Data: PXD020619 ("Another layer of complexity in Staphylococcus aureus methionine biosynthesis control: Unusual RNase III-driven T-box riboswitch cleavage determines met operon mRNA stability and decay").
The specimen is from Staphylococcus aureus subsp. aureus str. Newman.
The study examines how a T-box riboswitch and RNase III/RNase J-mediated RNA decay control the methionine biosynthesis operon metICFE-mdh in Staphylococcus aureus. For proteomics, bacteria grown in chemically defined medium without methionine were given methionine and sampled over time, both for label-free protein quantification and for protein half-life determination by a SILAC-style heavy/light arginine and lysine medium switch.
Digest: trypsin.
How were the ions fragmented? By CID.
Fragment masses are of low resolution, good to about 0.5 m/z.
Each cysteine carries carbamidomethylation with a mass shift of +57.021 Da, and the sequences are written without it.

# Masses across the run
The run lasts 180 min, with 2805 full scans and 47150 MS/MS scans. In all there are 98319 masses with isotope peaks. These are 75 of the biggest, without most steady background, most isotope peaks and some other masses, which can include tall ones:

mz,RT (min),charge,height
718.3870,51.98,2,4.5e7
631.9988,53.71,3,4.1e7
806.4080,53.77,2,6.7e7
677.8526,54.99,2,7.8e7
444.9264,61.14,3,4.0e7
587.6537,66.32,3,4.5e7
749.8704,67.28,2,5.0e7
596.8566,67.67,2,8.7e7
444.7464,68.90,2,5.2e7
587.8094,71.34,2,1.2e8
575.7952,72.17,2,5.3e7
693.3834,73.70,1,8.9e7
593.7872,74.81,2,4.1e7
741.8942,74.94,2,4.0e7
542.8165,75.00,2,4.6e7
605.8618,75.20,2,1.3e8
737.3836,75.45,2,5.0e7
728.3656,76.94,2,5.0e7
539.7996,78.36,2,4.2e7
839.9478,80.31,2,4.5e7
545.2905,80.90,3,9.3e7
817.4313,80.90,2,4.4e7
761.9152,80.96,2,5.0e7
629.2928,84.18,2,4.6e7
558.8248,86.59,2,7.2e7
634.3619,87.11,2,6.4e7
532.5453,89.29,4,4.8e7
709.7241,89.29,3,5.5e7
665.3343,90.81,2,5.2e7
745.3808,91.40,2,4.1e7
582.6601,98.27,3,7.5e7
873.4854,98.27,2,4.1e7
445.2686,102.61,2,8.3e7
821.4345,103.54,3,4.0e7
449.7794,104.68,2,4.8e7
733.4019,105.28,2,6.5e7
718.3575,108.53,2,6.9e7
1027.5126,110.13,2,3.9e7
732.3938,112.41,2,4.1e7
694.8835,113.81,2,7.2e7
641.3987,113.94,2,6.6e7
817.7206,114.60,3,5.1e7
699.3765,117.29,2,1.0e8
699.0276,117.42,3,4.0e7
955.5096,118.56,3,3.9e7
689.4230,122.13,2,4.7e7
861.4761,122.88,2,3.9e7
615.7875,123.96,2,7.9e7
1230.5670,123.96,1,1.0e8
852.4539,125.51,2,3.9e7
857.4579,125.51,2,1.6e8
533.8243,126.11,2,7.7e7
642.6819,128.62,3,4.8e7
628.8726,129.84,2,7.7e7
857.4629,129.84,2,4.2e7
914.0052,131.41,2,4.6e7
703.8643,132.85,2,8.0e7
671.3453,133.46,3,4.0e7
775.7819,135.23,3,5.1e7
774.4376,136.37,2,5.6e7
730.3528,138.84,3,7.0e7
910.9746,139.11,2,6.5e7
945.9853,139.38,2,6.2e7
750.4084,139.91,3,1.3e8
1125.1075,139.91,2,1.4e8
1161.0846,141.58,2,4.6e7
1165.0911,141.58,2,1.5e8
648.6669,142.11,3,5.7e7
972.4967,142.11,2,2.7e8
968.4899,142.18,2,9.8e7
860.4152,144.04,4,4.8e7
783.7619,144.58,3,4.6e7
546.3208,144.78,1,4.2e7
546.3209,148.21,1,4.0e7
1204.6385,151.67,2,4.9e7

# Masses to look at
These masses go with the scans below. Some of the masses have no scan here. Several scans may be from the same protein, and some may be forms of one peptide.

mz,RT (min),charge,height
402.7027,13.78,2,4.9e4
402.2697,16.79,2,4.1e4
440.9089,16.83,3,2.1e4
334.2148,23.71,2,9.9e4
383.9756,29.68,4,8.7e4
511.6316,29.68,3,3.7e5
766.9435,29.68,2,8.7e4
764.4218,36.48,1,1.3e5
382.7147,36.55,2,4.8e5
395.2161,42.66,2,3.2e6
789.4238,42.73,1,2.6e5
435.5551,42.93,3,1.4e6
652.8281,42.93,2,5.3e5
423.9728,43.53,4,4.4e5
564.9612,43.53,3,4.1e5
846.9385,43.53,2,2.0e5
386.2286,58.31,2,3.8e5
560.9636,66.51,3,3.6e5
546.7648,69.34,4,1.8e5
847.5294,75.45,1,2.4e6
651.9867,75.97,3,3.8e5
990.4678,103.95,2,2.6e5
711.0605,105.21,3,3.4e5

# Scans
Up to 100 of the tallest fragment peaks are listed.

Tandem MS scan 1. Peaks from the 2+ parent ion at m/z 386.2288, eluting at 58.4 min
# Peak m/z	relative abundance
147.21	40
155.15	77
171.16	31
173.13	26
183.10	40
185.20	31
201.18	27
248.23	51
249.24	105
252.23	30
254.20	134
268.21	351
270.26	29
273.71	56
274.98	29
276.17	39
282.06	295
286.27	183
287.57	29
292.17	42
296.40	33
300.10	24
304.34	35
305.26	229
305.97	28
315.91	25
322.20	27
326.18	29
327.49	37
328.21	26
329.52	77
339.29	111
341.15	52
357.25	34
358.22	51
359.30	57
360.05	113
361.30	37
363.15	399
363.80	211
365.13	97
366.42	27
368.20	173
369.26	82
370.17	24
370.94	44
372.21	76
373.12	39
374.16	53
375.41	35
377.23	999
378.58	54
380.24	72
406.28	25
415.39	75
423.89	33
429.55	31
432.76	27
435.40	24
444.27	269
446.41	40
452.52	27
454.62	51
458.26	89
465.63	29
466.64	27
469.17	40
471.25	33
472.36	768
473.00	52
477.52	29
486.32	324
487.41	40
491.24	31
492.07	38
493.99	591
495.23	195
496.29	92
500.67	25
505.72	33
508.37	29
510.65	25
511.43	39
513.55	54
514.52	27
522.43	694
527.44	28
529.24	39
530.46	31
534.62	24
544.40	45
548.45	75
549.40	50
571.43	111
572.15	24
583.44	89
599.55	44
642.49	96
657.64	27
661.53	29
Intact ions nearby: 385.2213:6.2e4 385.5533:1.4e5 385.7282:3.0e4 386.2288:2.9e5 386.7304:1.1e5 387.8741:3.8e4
Ranked matches:
- EAVGFLK[Label:13C(6)15N(2)]: 0.99
From: Dihydrolipoyllysine-residue succinyltransferase component of 2-oxoglutarate dehydrogenase complex (odhB, Q99U75)
Assignments: 155.15 -> y1; 173.13 -> a2; 183.10 -> b2-H2O; 201.18 -> b2; 268.21 -> y2; 282.06 -> b3-H2O; 286.27 -> y5²⁺; 339.29 -> b4-H2O; 357.25 -> b4; 377.23 -> precursor-H2O²⁺; 415.39 -> y3; 472.36 -> y4; 486.32 -> b5-H2O; 487.41 -> b5-H2O M+1; 571.43 -> y5; 642.49 -> y6

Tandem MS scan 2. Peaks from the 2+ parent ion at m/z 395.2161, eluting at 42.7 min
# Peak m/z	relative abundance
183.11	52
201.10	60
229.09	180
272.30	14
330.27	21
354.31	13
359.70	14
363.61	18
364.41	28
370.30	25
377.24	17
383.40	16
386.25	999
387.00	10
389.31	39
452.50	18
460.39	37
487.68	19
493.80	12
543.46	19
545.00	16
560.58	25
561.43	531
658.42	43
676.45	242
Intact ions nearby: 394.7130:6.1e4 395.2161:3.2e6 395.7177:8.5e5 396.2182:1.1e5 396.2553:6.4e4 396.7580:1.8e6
Ranked matches:
- IDTASFK[Label:13C(6)15N(2)]: 0.99
From: Large ribosomal subunit protein uL1 (rplA, A6QEJ0)
Assignments: 201.10 -> a2; 229.09 -> b2; 330.27 -> b3; 386.25 -> precursor-H2O²⁺; 389.31 -> y3; 460.39 -> y4; 561.43 -> y5; 658.42 -> y6-H2O; 676.45 -> y6

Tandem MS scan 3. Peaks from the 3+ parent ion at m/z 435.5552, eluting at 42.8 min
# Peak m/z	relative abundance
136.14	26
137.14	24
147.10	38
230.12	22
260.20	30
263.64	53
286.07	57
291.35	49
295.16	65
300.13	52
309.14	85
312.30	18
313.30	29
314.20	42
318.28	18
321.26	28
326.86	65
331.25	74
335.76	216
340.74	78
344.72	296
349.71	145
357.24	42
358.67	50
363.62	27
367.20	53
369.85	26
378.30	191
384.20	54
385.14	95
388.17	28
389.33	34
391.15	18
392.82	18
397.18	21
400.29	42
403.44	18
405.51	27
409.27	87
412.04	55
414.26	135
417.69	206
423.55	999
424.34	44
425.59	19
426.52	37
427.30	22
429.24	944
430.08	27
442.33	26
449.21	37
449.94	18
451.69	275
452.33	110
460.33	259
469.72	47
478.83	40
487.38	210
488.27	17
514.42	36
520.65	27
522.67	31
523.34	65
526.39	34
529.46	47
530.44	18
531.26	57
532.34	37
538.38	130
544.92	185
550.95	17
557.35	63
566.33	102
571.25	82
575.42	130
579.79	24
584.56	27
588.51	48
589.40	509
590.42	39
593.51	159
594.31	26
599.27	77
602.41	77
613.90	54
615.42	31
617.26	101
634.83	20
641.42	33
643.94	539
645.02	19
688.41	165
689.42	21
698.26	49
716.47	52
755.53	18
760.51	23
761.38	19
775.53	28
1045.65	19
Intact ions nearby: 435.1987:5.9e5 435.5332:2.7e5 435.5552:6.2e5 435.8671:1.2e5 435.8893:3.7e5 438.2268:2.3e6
Ranked matches:
- TQHYSVEEAIK: 0.99
From: Large ribosomal subunit protein uL1 (rplA, A6QEJ0)
Assignments: 136.14 -> imm(Y); 147.10 -> y1; 230.12 -> b2; 260.20 -> y2; 295.16 -> y5²⁺; 309.14 -> b5²⁺; 331.25 -> y3; 335.76 -> y6-H2O²⁺; 344.72 -> y6²⁺; 349.71 -> b6-H2O²⁺; 367.20 -> b3; 414.26 -> b7-H2O²⁺; 423.55 -> b7²⁺; 442.33 -> y4-H2O; 460.33 -> y4; 538.38 -> y9²⁺; 589.40 -> y5; 590.42 -> y5 M+1; 593.51 -> y10-H2O²⁺; 602.41 -> y10²⁺; 617.26 -> b5; 688.41 -> y6; 689.42 -> y6 M+1; 716.47 -> b6; 775.53 -> y7

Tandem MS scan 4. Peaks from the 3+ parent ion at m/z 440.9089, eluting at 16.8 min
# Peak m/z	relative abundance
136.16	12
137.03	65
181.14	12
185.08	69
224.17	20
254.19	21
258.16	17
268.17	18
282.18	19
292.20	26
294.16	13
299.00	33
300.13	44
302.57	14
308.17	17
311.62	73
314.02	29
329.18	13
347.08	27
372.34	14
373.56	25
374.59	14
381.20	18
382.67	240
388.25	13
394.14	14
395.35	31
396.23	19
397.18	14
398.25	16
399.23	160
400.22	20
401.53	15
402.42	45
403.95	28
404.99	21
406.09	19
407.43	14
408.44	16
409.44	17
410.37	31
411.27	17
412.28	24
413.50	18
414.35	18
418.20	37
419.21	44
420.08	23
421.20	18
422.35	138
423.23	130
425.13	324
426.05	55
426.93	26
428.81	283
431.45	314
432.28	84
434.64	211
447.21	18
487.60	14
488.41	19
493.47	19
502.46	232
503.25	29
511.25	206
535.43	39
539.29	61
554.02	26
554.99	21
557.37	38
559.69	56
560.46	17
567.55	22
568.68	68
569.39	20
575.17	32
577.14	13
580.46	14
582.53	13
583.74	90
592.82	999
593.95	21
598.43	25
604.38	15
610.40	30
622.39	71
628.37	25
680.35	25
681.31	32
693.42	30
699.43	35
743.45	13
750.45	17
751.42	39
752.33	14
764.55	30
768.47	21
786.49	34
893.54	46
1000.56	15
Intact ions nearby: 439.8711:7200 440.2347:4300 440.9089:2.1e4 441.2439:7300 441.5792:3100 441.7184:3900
Ranked matches:
- K[Label:13C(6)15N(2)]YQEAASK[Label:13C(6)15N(2)]VDR[Label:13C(6)15N(4)]: 0.99
From: Large ribosomal subunit protein uL1 (rplA, A6QEJ0)
Assignments: 185.08 -> y1; 311.62 -> y5²⁺; 382.67 -> y7²⁺; 399.23 -> y3; 502.46 -> b9-H2O²⁺ or y9-H2O²⁺; 511.25 -> y9²⁺ or b9²⁺; 535.43 -> y4; 539.29 -> b4-H2O; 557.37 -> b4; 583.74 -> y10-H2O²⁺; 592.82 -> y10²⁺; 622.39 -> y5; 628.37 -> b5; 681.31 -> b6-H2O; 693.42 -> y6; 699.43 -> b6; 764.55 -> y7; 786.49 -> b7; 893.54 -> y8

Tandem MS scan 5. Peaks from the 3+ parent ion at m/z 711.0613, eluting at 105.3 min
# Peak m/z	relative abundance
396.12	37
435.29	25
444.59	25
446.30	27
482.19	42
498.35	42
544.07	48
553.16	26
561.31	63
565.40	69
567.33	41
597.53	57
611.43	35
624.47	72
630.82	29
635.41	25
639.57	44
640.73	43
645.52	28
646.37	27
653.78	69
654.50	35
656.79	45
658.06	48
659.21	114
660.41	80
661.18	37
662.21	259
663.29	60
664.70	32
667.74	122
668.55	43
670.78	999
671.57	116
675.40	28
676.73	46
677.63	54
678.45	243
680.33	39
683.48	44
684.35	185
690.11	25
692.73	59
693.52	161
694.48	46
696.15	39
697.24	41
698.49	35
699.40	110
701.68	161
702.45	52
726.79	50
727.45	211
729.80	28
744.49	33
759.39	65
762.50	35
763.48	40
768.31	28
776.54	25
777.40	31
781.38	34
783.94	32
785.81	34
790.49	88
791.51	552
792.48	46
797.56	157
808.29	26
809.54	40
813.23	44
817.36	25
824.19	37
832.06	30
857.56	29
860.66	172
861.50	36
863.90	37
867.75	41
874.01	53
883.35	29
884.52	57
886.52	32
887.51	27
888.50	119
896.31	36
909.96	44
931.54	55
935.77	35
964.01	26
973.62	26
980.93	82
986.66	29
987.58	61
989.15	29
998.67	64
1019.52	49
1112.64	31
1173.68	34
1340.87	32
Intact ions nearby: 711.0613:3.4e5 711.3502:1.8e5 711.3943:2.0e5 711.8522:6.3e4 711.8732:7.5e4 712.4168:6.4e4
Ranked matches:
- K[Label:13C(6)15N(2)]DEALIIPMNNSISVTLEK[Label:13C(6)15N(2)]: 0.99
From: diphosphomevalonate decarboxylase (mvaD, A0A0H3K6I2)
Assignments: 435.29 -> b4-NH3; 498.35 -> y4; 565.40 -> b5; 659.21 -> b12-H2O²⁺ or b12-NH3²⁺; 667.74 -> b12²⁺; 670.78 -> y12²⁺; 678.45 -> b6; 684.35 -> y6; 727.45 -> y13²⁺; 783.94 -> y14²⁺; 791.51 -> b7; 792.48 -> b7 M+1; 797.56 -> y7; 860.66 -> a8; 884.52 -> y8; 888.50 -> b8; 1112.64 -> y10

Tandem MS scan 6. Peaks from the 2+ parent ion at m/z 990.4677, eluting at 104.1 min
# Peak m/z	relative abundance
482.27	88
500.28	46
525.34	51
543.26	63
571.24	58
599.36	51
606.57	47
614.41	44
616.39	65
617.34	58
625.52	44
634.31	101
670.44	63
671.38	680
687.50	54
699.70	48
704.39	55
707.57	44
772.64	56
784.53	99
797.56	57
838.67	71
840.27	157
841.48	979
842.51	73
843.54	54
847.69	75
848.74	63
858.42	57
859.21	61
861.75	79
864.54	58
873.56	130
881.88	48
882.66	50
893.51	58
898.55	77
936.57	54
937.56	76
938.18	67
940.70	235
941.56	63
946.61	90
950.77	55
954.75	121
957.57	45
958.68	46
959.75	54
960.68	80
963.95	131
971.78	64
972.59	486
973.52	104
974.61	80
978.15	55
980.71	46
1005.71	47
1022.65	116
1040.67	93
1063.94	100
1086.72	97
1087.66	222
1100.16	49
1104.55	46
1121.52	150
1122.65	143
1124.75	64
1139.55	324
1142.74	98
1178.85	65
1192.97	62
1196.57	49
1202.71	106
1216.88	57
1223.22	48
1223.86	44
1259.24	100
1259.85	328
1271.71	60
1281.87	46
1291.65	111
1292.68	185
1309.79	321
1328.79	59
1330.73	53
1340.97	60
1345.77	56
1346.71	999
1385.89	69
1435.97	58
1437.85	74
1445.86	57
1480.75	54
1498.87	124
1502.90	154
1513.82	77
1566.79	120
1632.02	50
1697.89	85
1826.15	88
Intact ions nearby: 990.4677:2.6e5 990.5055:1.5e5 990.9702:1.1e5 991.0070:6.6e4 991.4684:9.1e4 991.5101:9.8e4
Ranked matches:
- SFNEGVSGDFVGIGAEMQK[Label:13C(6)15N(2)]: 0.99
From: Probable CtpA-like serine protease (SAV1420, Q99U67)
Assignments: 525.34 -> y4-H2O; 543.26 -> y4; 614.41 -> y5; 616.39 -> b6-H2O; 634.31 -> b6; 671.38 -> y6; 704.39 -> b7-NH3; 784.53 -> y7; 841.48 -> y8; 842.51 -> y8 M+1; 873.56 -> y17²⁺; 893.51 -> b9; 940.70 -> y9; 941.56 -> y9 M+1; 1022.65 -> b10-H2O; 1087.66 -> y10; 1121.52 -> b11-H2O; 1139.55 -> b11; 1196.57 -> b12; 1202.71 -> y11; 1259.85 -> y12; 1291.65 -> b13-H2O; 1292.68 -> b13-NH3; 1309.79 -> b13; 1328.79 -> y13-H2O; 1346.71 -> y13; 1437.85 -> b15; 1445.86 -> y14; 1502.90 -> y15; 1566.79 -> b16; 1697.89 -> b17

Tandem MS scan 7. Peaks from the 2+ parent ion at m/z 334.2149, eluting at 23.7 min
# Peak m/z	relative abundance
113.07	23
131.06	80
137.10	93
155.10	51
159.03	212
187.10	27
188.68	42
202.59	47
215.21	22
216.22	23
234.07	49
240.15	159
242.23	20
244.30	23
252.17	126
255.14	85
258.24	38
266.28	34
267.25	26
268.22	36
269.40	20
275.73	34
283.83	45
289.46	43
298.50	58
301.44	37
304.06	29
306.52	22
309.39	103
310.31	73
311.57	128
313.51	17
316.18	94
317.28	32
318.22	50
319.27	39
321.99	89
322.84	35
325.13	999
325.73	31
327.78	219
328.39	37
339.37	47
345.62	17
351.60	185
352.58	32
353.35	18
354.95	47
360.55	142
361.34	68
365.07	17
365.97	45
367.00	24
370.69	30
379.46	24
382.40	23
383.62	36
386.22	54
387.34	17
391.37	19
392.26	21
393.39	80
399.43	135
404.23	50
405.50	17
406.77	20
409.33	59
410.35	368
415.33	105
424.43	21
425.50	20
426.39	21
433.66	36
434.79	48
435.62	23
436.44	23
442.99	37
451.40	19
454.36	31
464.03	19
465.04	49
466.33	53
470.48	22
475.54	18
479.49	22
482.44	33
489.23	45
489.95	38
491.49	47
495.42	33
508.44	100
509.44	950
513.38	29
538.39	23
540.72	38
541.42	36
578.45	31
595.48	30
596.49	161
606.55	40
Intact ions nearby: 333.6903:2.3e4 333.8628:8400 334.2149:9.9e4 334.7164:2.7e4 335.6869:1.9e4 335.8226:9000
Ranked matches:
- ASVAALK[Label:13C(6)15N(2)]: 0.99
From: Dihydrolipoyllysine-residue succinyltransferase component of 2-oxoglutarate dehydrogenase complex (odhB, Q99U75)
Assignments: 137.10 -> y1-H2O; 155.10 -> y1; 159.03 -> b2; 240.15 -> b3-H2O; 258.24 -> b3; 268.22 -> y2; 325.13 -> precursor-H2O²⁺; 339.37 -> y3; 410.35 -> y4; 509.44 -> y5; 513.38 -> b6; 596.49 -> y6

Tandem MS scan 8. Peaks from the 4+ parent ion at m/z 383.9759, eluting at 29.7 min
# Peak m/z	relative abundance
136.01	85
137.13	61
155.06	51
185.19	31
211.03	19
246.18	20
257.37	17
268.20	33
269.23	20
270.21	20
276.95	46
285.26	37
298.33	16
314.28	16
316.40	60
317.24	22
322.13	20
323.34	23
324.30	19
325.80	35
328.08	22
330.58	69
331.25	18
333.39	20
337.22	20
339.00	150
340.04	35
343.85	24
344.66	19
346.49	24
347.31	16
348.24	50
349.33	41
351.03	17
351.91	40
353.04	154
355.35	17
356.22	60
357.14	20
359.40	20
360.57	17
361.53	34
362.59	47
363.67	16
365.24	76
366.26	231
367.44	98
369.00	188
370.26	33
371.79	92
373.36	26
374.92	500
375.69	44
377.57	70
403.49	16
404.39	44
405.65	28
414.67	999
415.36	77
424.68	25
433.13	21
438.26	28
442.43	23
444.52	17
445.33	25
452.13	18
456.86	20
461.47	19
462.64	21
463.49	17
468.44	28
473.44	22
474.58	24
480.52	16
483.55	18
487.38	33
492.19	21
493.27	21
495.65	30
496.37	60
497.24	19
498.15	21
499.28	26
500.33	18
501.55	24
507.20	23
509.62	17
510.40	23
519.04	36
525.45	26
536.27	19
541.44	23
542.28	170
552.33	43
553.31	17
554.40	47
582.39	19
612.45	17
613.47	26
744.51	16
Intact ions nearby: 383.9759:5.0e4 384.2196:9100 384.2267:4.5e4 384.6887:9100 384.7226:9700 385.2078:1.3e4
Ranked matches:
- K[Label:13C(6)15N(2)]YNQYPTK[Label:13C(6)15N(2)]PVIR[Label:13C(6)15N(4)]: 0.90
From: Dihydrolipoyllysine-residue succinyltransferase component of 2-oxoglutarate dehydrogenase complex (odhB, Q99U75)
Assignments: 136.01 -> imm(Y); 185.19 -> y1; 353.04 -> b5²⁺; 366.26 -> y6²⁺; 414.67 -> y7²⁺; 542.28 -> b4

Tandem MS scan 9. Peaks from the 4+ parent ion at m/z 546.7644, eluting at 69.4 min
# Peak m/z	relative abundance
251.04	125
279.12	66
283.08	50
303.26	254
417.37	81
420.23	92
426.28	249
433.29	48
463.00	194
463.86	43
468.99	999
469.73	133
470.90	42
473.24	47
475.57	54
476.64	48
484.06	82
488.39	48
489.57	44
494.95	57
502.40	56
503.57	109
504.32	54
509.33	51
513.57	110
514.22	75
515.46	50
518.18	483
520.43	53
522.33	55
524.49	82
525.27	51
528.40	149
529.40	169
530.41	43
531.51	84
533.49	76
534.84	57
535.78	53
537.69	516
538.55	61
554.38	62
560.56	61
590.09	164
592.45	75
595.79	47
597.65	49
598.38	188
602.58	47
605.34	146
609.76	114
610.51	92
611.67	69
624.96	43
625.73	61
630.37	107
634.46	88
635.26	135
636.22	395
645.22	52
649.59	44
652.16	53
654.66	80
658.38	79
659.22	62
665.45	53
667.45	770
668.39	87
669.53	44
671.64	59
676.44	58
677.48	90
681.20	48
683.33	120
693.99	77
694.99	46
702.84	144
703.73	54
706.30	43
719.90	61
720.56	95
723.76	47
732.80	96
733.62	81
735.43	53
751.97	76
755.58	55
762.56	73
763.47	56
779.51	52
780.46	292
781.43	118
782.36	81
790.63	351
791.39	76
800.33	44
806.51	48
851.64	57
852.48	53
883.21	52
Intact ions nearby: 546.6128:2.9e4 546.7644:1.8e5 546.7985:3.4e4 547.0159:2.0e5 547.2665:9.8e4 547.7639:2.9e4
Ranked matches:
- DYLK[Label:13C(6)15N(2)]DHPELVDMDGQHAGK[Label:13C(6)15N(2)]: 0.99
From: tRNA (guanine-N(7)-)-methyltransferase (trmB, A6QHT1)
Assignments: 279.12 -> b2; 303.26 -> y6²⁺; 420.23 -> y4; 426.28 -> y8²⁺; 468.99 -> y13³⁺; 484.06 -> y9²⁺; 528.40 -> b4; 590.09 -> y11²⁺; 605.34 -> y6; 609.76 -> b10²⁺; 636.22 -> y17³⁺; 667.45 -> b11²⁺; 702.84 -> y13²⁺; 720.56 -> y7; 732.80 -> b12²⁺; 780.46 -> b6; 781.43 -> b6 M+1; 790.63 -> b13²⁺

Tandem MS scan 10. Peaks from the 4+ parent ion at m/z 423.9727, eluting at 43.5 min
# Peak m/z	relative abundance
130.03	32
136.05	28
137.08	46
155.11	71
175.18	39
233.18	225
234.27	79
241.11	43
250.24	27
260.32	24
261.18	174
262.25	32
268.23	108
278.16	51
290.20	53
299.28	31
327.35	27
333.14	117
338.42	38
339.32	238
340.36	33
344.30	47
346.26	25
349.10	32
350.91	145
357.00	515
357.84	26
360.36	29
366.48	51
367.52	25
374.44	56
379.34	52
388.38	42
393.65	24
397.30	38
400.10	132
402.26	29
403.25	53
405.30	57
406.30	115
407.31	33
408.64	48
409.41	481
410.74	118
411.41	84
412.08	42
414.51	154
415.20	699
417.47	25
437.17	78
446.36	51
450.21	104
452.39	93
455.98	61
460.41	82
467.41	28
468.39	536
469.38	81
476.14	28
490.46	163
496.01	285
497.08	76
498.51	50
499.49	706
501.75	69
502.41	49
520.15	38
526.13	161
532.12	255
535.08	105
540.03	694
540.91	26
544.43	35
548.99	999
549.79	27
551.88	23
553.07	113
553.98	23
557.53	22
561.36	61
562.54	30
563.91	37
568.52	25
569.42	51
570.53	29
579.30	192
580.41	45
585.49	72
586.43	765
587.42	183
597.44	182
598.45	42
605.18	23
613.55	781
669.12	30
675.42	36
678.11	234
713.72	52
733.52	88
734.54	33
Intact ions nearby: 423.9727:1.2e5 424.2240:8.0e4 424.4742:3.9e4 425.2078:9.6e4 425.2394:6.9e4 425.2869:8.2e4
Ranked matches:
- VDR[Label:13C(6)15N(4)]TQHYSVEEAIK[Label:13C(6)15N(2)]: 0.99
From: Large ribosomal subunit protein uL1 (rplA, A6QEJ0)
Assignments: 136.05 -> imm(Y); 155.11 -> y1; 268.23 -> y2; 339.32 -> y3; 409.41 -> b10³⁺; 452.39 -> b11³⁺; 468.39 -> y4; 469.38 -> y4 M+1; 490.46 -> b8-H2O²⁺; 499.49 -> b8²⁺; 532.12 -> y13³⁺; 540.03 -> b9-H2O²⁺; 548.99 -> b9²⁺; 579.30 -> y5-H2O; 597.44 -> y5; 598.45 -> y5 M+1; 613.55 -> b10²⁺; 678.11 -> b11²⁺

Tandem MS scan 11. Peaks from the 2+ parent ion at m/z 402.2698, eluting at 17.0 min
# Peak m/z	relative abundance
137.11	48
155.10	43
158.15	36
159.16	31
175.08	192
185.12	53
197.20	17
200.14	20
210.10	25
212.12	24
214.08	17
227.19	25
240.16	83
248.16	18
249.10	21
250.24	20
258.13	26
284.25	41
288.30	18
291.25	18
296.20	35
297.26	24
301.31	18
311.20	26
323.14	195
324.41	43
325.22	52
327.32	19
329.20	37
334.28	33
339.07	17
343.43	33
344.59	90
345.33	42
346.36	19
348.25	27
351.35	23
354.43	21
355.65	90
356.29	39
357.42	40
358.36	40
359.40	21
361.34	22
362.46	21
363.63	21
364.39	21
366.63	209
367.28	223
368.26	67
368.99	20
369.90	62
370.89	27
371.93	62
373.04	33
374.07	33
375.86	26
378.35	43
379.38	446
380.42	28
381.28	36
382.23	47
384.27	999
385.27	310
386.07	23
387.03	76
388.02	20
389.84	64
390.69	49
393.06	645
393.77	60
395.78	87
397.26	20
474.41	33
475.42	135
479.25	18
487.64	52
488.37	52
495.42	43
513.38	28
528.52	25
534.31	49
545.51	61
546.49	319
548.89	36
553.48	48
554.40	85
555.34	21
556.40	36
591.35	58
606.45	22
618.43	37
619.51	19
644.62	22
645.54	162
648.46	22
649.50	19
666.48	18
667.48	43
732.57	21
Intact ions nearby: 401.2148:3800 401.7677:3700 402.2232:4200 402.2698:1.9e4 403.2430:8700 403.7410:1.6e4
Compared with scan 7, the neutral mass is about 136.11 Da heavier. Recurring here: scan 7's b3, b6 and y1. Shifted by that mass: scan 7's y3 to 475.42 (y4 here), y4 to 546.49 (y5 here), y5 to 645.54 (y6 here), y6 to 732.57 (y7 here).
Ranked matches:
- ASVAALK[Label:13C(6)15N(2)]K[Label:13C(6)15N(2)]: 0.99
From: Dihydrolipoyllysine-residue succinyltransferase component of 2-oxoglutarate dehydrogenase complex (odhB, Q99U75)
Assignments: 155.10 -> y1; 240.16 -> b3-H2O; 258.13 -> b3; 311.20 -> b4-H2O; 323.14 -> y6²⁺; 329.20 -> b4; 366.63 -> y7²⁺; 382.23 -> b5-H2O; 393.06 -> precursor-H2O²⁺; 475.42 -> y4; 513.38 -> b6; 546.49 -> y5; 645.54 -> y6; 732.57 -> y7

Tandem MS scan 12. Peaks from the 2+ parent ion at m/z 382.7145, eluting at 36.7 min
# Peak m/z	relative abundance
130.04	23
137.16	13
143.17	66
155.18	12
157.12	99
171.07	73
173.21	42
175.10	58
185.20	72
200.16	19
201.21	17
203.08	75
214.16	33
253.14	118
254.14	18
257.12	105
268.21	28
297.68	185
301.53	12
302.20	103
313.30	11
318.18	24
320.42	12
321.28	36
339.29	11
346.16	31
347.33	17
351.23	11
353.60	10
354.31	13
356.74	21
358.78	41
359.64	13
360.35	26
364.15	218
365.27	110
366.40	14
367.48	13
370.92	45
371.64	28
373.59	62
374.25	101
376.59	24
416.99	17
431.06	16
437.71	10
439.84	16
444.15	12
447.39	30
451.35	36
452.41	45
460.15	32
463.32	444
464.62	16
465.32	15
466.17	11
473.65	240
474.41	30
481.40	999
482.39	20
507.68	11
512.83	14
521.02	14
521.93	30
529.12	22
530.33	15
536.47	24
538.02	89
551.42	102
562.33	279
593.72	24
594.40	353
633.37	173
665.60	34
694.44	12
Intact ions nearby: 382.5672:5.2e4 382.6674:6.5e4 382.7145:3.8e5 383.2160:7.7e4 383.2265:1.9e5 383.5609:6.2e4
Ranked matches:
- GLMPNPK[Label:13C(6)15N(2)]: 0.99
From: Large ribosomal subunit protein uL1 (rplA, A6QEJ0)
Assignments: 143.17 -> a2; 171.07 -> b2; 297.68 -> y5²⁺; 302.20 -> b3; 463.32 -> y4; 594.40 -> y5

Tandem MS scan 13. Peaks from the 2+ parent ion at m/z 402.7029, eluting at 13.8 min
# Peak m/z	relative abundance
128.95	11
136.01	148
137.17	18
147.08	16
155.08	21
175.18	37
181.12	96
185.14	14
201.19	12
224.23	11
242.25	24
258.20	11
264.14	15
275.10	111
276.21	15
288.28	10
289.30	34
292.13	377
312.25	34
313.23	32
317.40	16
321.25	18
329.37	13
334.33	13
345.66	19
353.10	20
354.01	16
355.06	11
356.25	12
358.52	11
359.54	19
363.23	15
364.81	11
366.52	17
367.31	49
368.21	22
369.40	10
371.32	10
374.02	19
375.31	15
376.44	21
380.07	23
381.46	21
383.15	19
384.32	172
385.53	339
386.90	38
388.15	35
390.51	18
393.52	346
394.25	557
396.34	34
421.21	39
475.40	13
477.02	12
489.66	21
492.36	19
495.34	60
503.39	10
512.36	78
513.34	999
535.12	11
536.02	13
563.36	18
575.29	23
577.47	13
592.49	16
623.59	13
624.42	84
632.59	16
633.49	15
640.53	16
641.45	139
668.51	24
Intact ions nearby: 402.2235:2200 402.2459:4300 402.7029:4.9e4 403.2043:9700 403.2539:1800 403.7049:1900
Ranked matches:
- YQEAASK[Label:13C(6)15N(2)]: 0.99
From: Large ribosomal subunit protein uL1 (rplA, A6QEJ0)
Assignments: 155.08 -> y1; 242.25 -> y2; 275.10 -> b2-NH3; 292.13 -> b2; 313.23 -> y3; 367.31 -> y4-NH3; 384.32 -> y4; 393.52 -> precursor-H2O²⁺; 421.21 -> b3; 495.34 -> y5-H2O; 513.34 -> y5; 624.42 -> y6-NH3; 641.45 -> y6

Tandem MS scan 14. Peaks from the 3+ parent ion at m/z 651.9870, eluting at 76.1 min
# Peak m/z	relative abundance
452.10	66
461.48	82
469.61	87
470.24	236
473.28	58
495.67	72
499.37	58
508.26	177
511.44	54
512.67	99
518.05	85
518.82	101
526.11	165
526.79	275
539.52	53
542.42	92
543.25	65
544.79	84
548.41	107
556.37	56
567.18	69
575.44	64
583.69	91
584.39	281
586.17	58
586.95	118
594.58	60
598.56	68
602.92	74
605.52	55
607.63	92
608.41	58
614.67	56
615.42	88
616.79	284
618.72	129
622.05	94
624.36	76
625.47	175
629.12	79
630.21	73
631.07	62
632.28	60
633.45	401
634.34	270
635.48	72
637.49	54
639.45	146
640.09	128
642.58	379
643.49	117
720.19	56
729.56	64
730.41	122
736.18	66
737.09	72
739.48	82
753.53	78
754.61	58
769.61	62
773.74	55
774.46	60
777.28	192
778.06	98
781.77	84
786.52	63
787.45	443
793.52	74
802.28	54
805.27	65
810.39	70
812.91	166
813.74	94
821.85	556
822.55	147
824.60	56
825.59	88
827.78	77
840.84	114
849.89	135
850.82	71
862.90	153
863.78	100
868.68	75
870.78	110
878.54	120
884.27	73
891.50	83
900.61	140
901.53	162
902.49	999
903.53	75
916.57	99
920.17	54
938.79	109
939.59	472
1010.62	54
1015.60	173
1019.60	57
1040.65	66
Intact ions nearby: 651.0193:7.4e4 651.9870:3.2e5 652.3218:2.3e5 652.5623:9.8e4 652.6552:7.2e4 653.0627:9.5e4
Ranked matches:
- K[Label:13C(6)15N(2)]YPEVNAEIDGDDMITK[Label:13C(6)15N(2)]: 0.99
From: Dihydrolipoyllysine-residue succinyltransferase component of 2-oxoglutarate dehydrogenase complex (odhB, Q99U75)
Assignments: 470.24 -> b8²⁺; 508.26 -> y9²⁺ or b4-H2O; 526.79 -> b9²⁺; 584.39 -> b10²⁺; 615.42 -> y5; 625.47 -> b5; 730.41 -> y6; 739.48 -> b6; 787.45 -> y7; 849.89 -> b15²⁺; 900.61 -> b16²⁺ or y16-H2O²⁺; 902.49 -> y8; 903.53 -> y8 M+1; 939.59 -> b8; 1015.60 -> y9

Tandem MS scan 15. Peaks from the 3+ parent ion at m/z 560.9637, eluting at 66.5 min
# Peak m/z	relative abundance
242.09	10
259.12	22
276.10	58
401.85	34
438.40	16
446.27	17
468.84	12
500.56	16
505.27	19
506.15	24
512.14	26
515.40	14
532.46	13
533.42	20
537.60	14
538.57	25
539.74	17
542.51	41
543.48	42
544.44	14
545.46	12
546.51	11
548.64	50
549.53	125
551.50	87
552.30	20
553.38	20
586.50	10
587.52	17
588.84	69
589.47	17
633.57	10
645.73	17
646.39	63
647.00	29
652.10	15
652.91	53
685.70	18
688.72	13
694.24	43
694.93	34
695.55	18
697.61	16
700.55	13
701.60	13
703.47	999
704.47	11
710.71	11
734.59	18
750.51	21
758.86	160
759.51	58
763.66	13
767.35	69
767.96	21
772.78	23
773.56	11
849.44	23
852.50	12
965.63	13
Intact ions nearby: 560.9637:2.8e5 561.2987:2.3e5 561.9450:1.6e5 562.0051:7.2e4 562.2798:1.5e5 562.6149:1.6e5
Ranked matches:
- FQNDTSGELK[Label:13C(6)15N(2)]DAVLK[Label:13C(6)15N(2)]: 0.99
From: Probable CtpA-like serine protease (SAV1420, Q99U67)
Assignments: 259.12 -> b2-NH3; 276.10 -> b2; 401.85 -> y7²⁺; 512.14 -> y14³⁺; 538.57 -> y10²⁺; 553.38 -> y5; 588.84 -> y11²⁺; 646.39 -> y12²⁺; 703.47 -> y13²⁺; 758.86 -> y14-NH3²⁺ or y14-H2O²⁺; 767.35 -> y14²⁺

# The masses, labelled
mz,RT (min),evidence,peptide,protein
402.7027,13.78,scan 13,YQEAASK[Label:13C(6)15N(2)],rplA
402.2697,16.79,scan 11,ASVAALK[Label:13C(6)15N(2)]K[Label:13C(6)15N(2)],odhB
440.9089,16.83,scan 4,K[Label:13C(6)15N(2)]YQEAASK[Label:13C(6)15N(2)]VDR[Label:13C(6)15N(4)],rplA
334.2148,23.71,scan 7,ASVAALK[Label:13C(6)15N(2)],odhB
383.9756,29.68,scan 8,K[Label:13C(6)15N(2)]YNQYPTK[Label:13C(6)15N(2)]PVIR[Label:13C(6)15N(4)],odhB
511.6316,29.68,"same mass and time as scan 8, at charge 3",K[Label:13C(6)15N(2)]YNQYPTK[Label:13C(6)15N(2)]PVIR[Label:13C(6)15N(4)],odhB
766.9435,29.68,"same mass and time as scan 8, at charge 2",K[Label:13C(6)15N(2)]YNQYPTK[Label:13C(6)15N(2)]PVIR[Label:13C(6)15N(4)],odhB
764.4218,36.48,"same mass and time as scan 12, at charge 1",GLMPNPK[Label:13C(6)15N(2)],rplA
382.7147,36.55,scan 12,GLMPNPK[Label:13C(6)15N(2)],rplA
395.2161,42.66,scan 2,IDTASFK[Label:13C(6)15N(2)],rplA
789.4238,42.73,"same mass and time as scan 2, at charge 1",IDTASFK[Label:13C(6)15N(2)],rplA
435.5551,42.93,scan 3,TQHYSVEEAIK,rplA
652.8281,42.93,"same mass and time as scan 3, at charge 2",TQHYSVEEAIK,rplA
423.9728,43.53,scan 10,VDR[Label:13C(6)15N(4)]TQHYSVEEAIK[Label:13C(6)15N(2)],rplA
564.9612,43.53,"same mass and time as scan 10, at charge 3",VDR[Label:13C(6)15N(4)]TQHYSVEEAIK[Label:13C(6)15N(2)],rplA
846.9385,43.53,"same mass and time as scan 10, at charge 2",VDR[Label:13C(6)15N(4)]TQHYSVEEAIK[Label:13C(6)15N(2)],rplA
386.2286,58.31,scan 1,EAVGFLK[Label:13C(6)15N(2)],odhB
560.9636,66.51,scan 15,FQNDTSGELK[Label:13C(6)15N(2)]DAVLK[Label:13C(6)15N(2)],SAV1420
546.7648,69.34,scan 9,DYLK[Label:13C(6)15N(2)]DHPELVDMDGQHAGK[Label:13C(6)15N(2)],trmB
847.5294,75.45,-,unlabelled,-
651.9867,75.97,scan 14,K[Label:13C(6)15N(2)]YPEVNAEIDGDDMITK[Label:13C(6)15N(2)],odhB
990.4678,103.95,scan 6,SFNEGVSGDFVGIGAEMQK[Label:13C(6)15N(2)],SAV1420
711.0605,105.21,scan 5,K[Label:13C(6)15N(2)]DEALIIPMNNSISVTLEK[Label:13C(6)15N(2)],mvaD

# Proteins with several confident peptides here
- Scans 1, 7, 8, 11 and 14: 5 peptides of Dihydrolipoyllysine-residue succinyltransferase component of 2-oxoglutarate dehydrogenase complex (odhB, Q99U75). These scans cover residues 182-193, 257-280 and 400-406 of its 422 residues.
- Scans 2, 3, 4, 10, 12 and 13: 6 peptides of Large ribosomal subunit protein uL1 (rplA, A6QEJ0). These scans cover residues 7-28, 135-141 and 224-230 of its 230 residues.
- Scans 6 and 15: 2 peptides of Probable CtpA-like serine protease (SAV1420, Q99U67). These scans cover residues 126-144 and 240-254 of its 496 residues.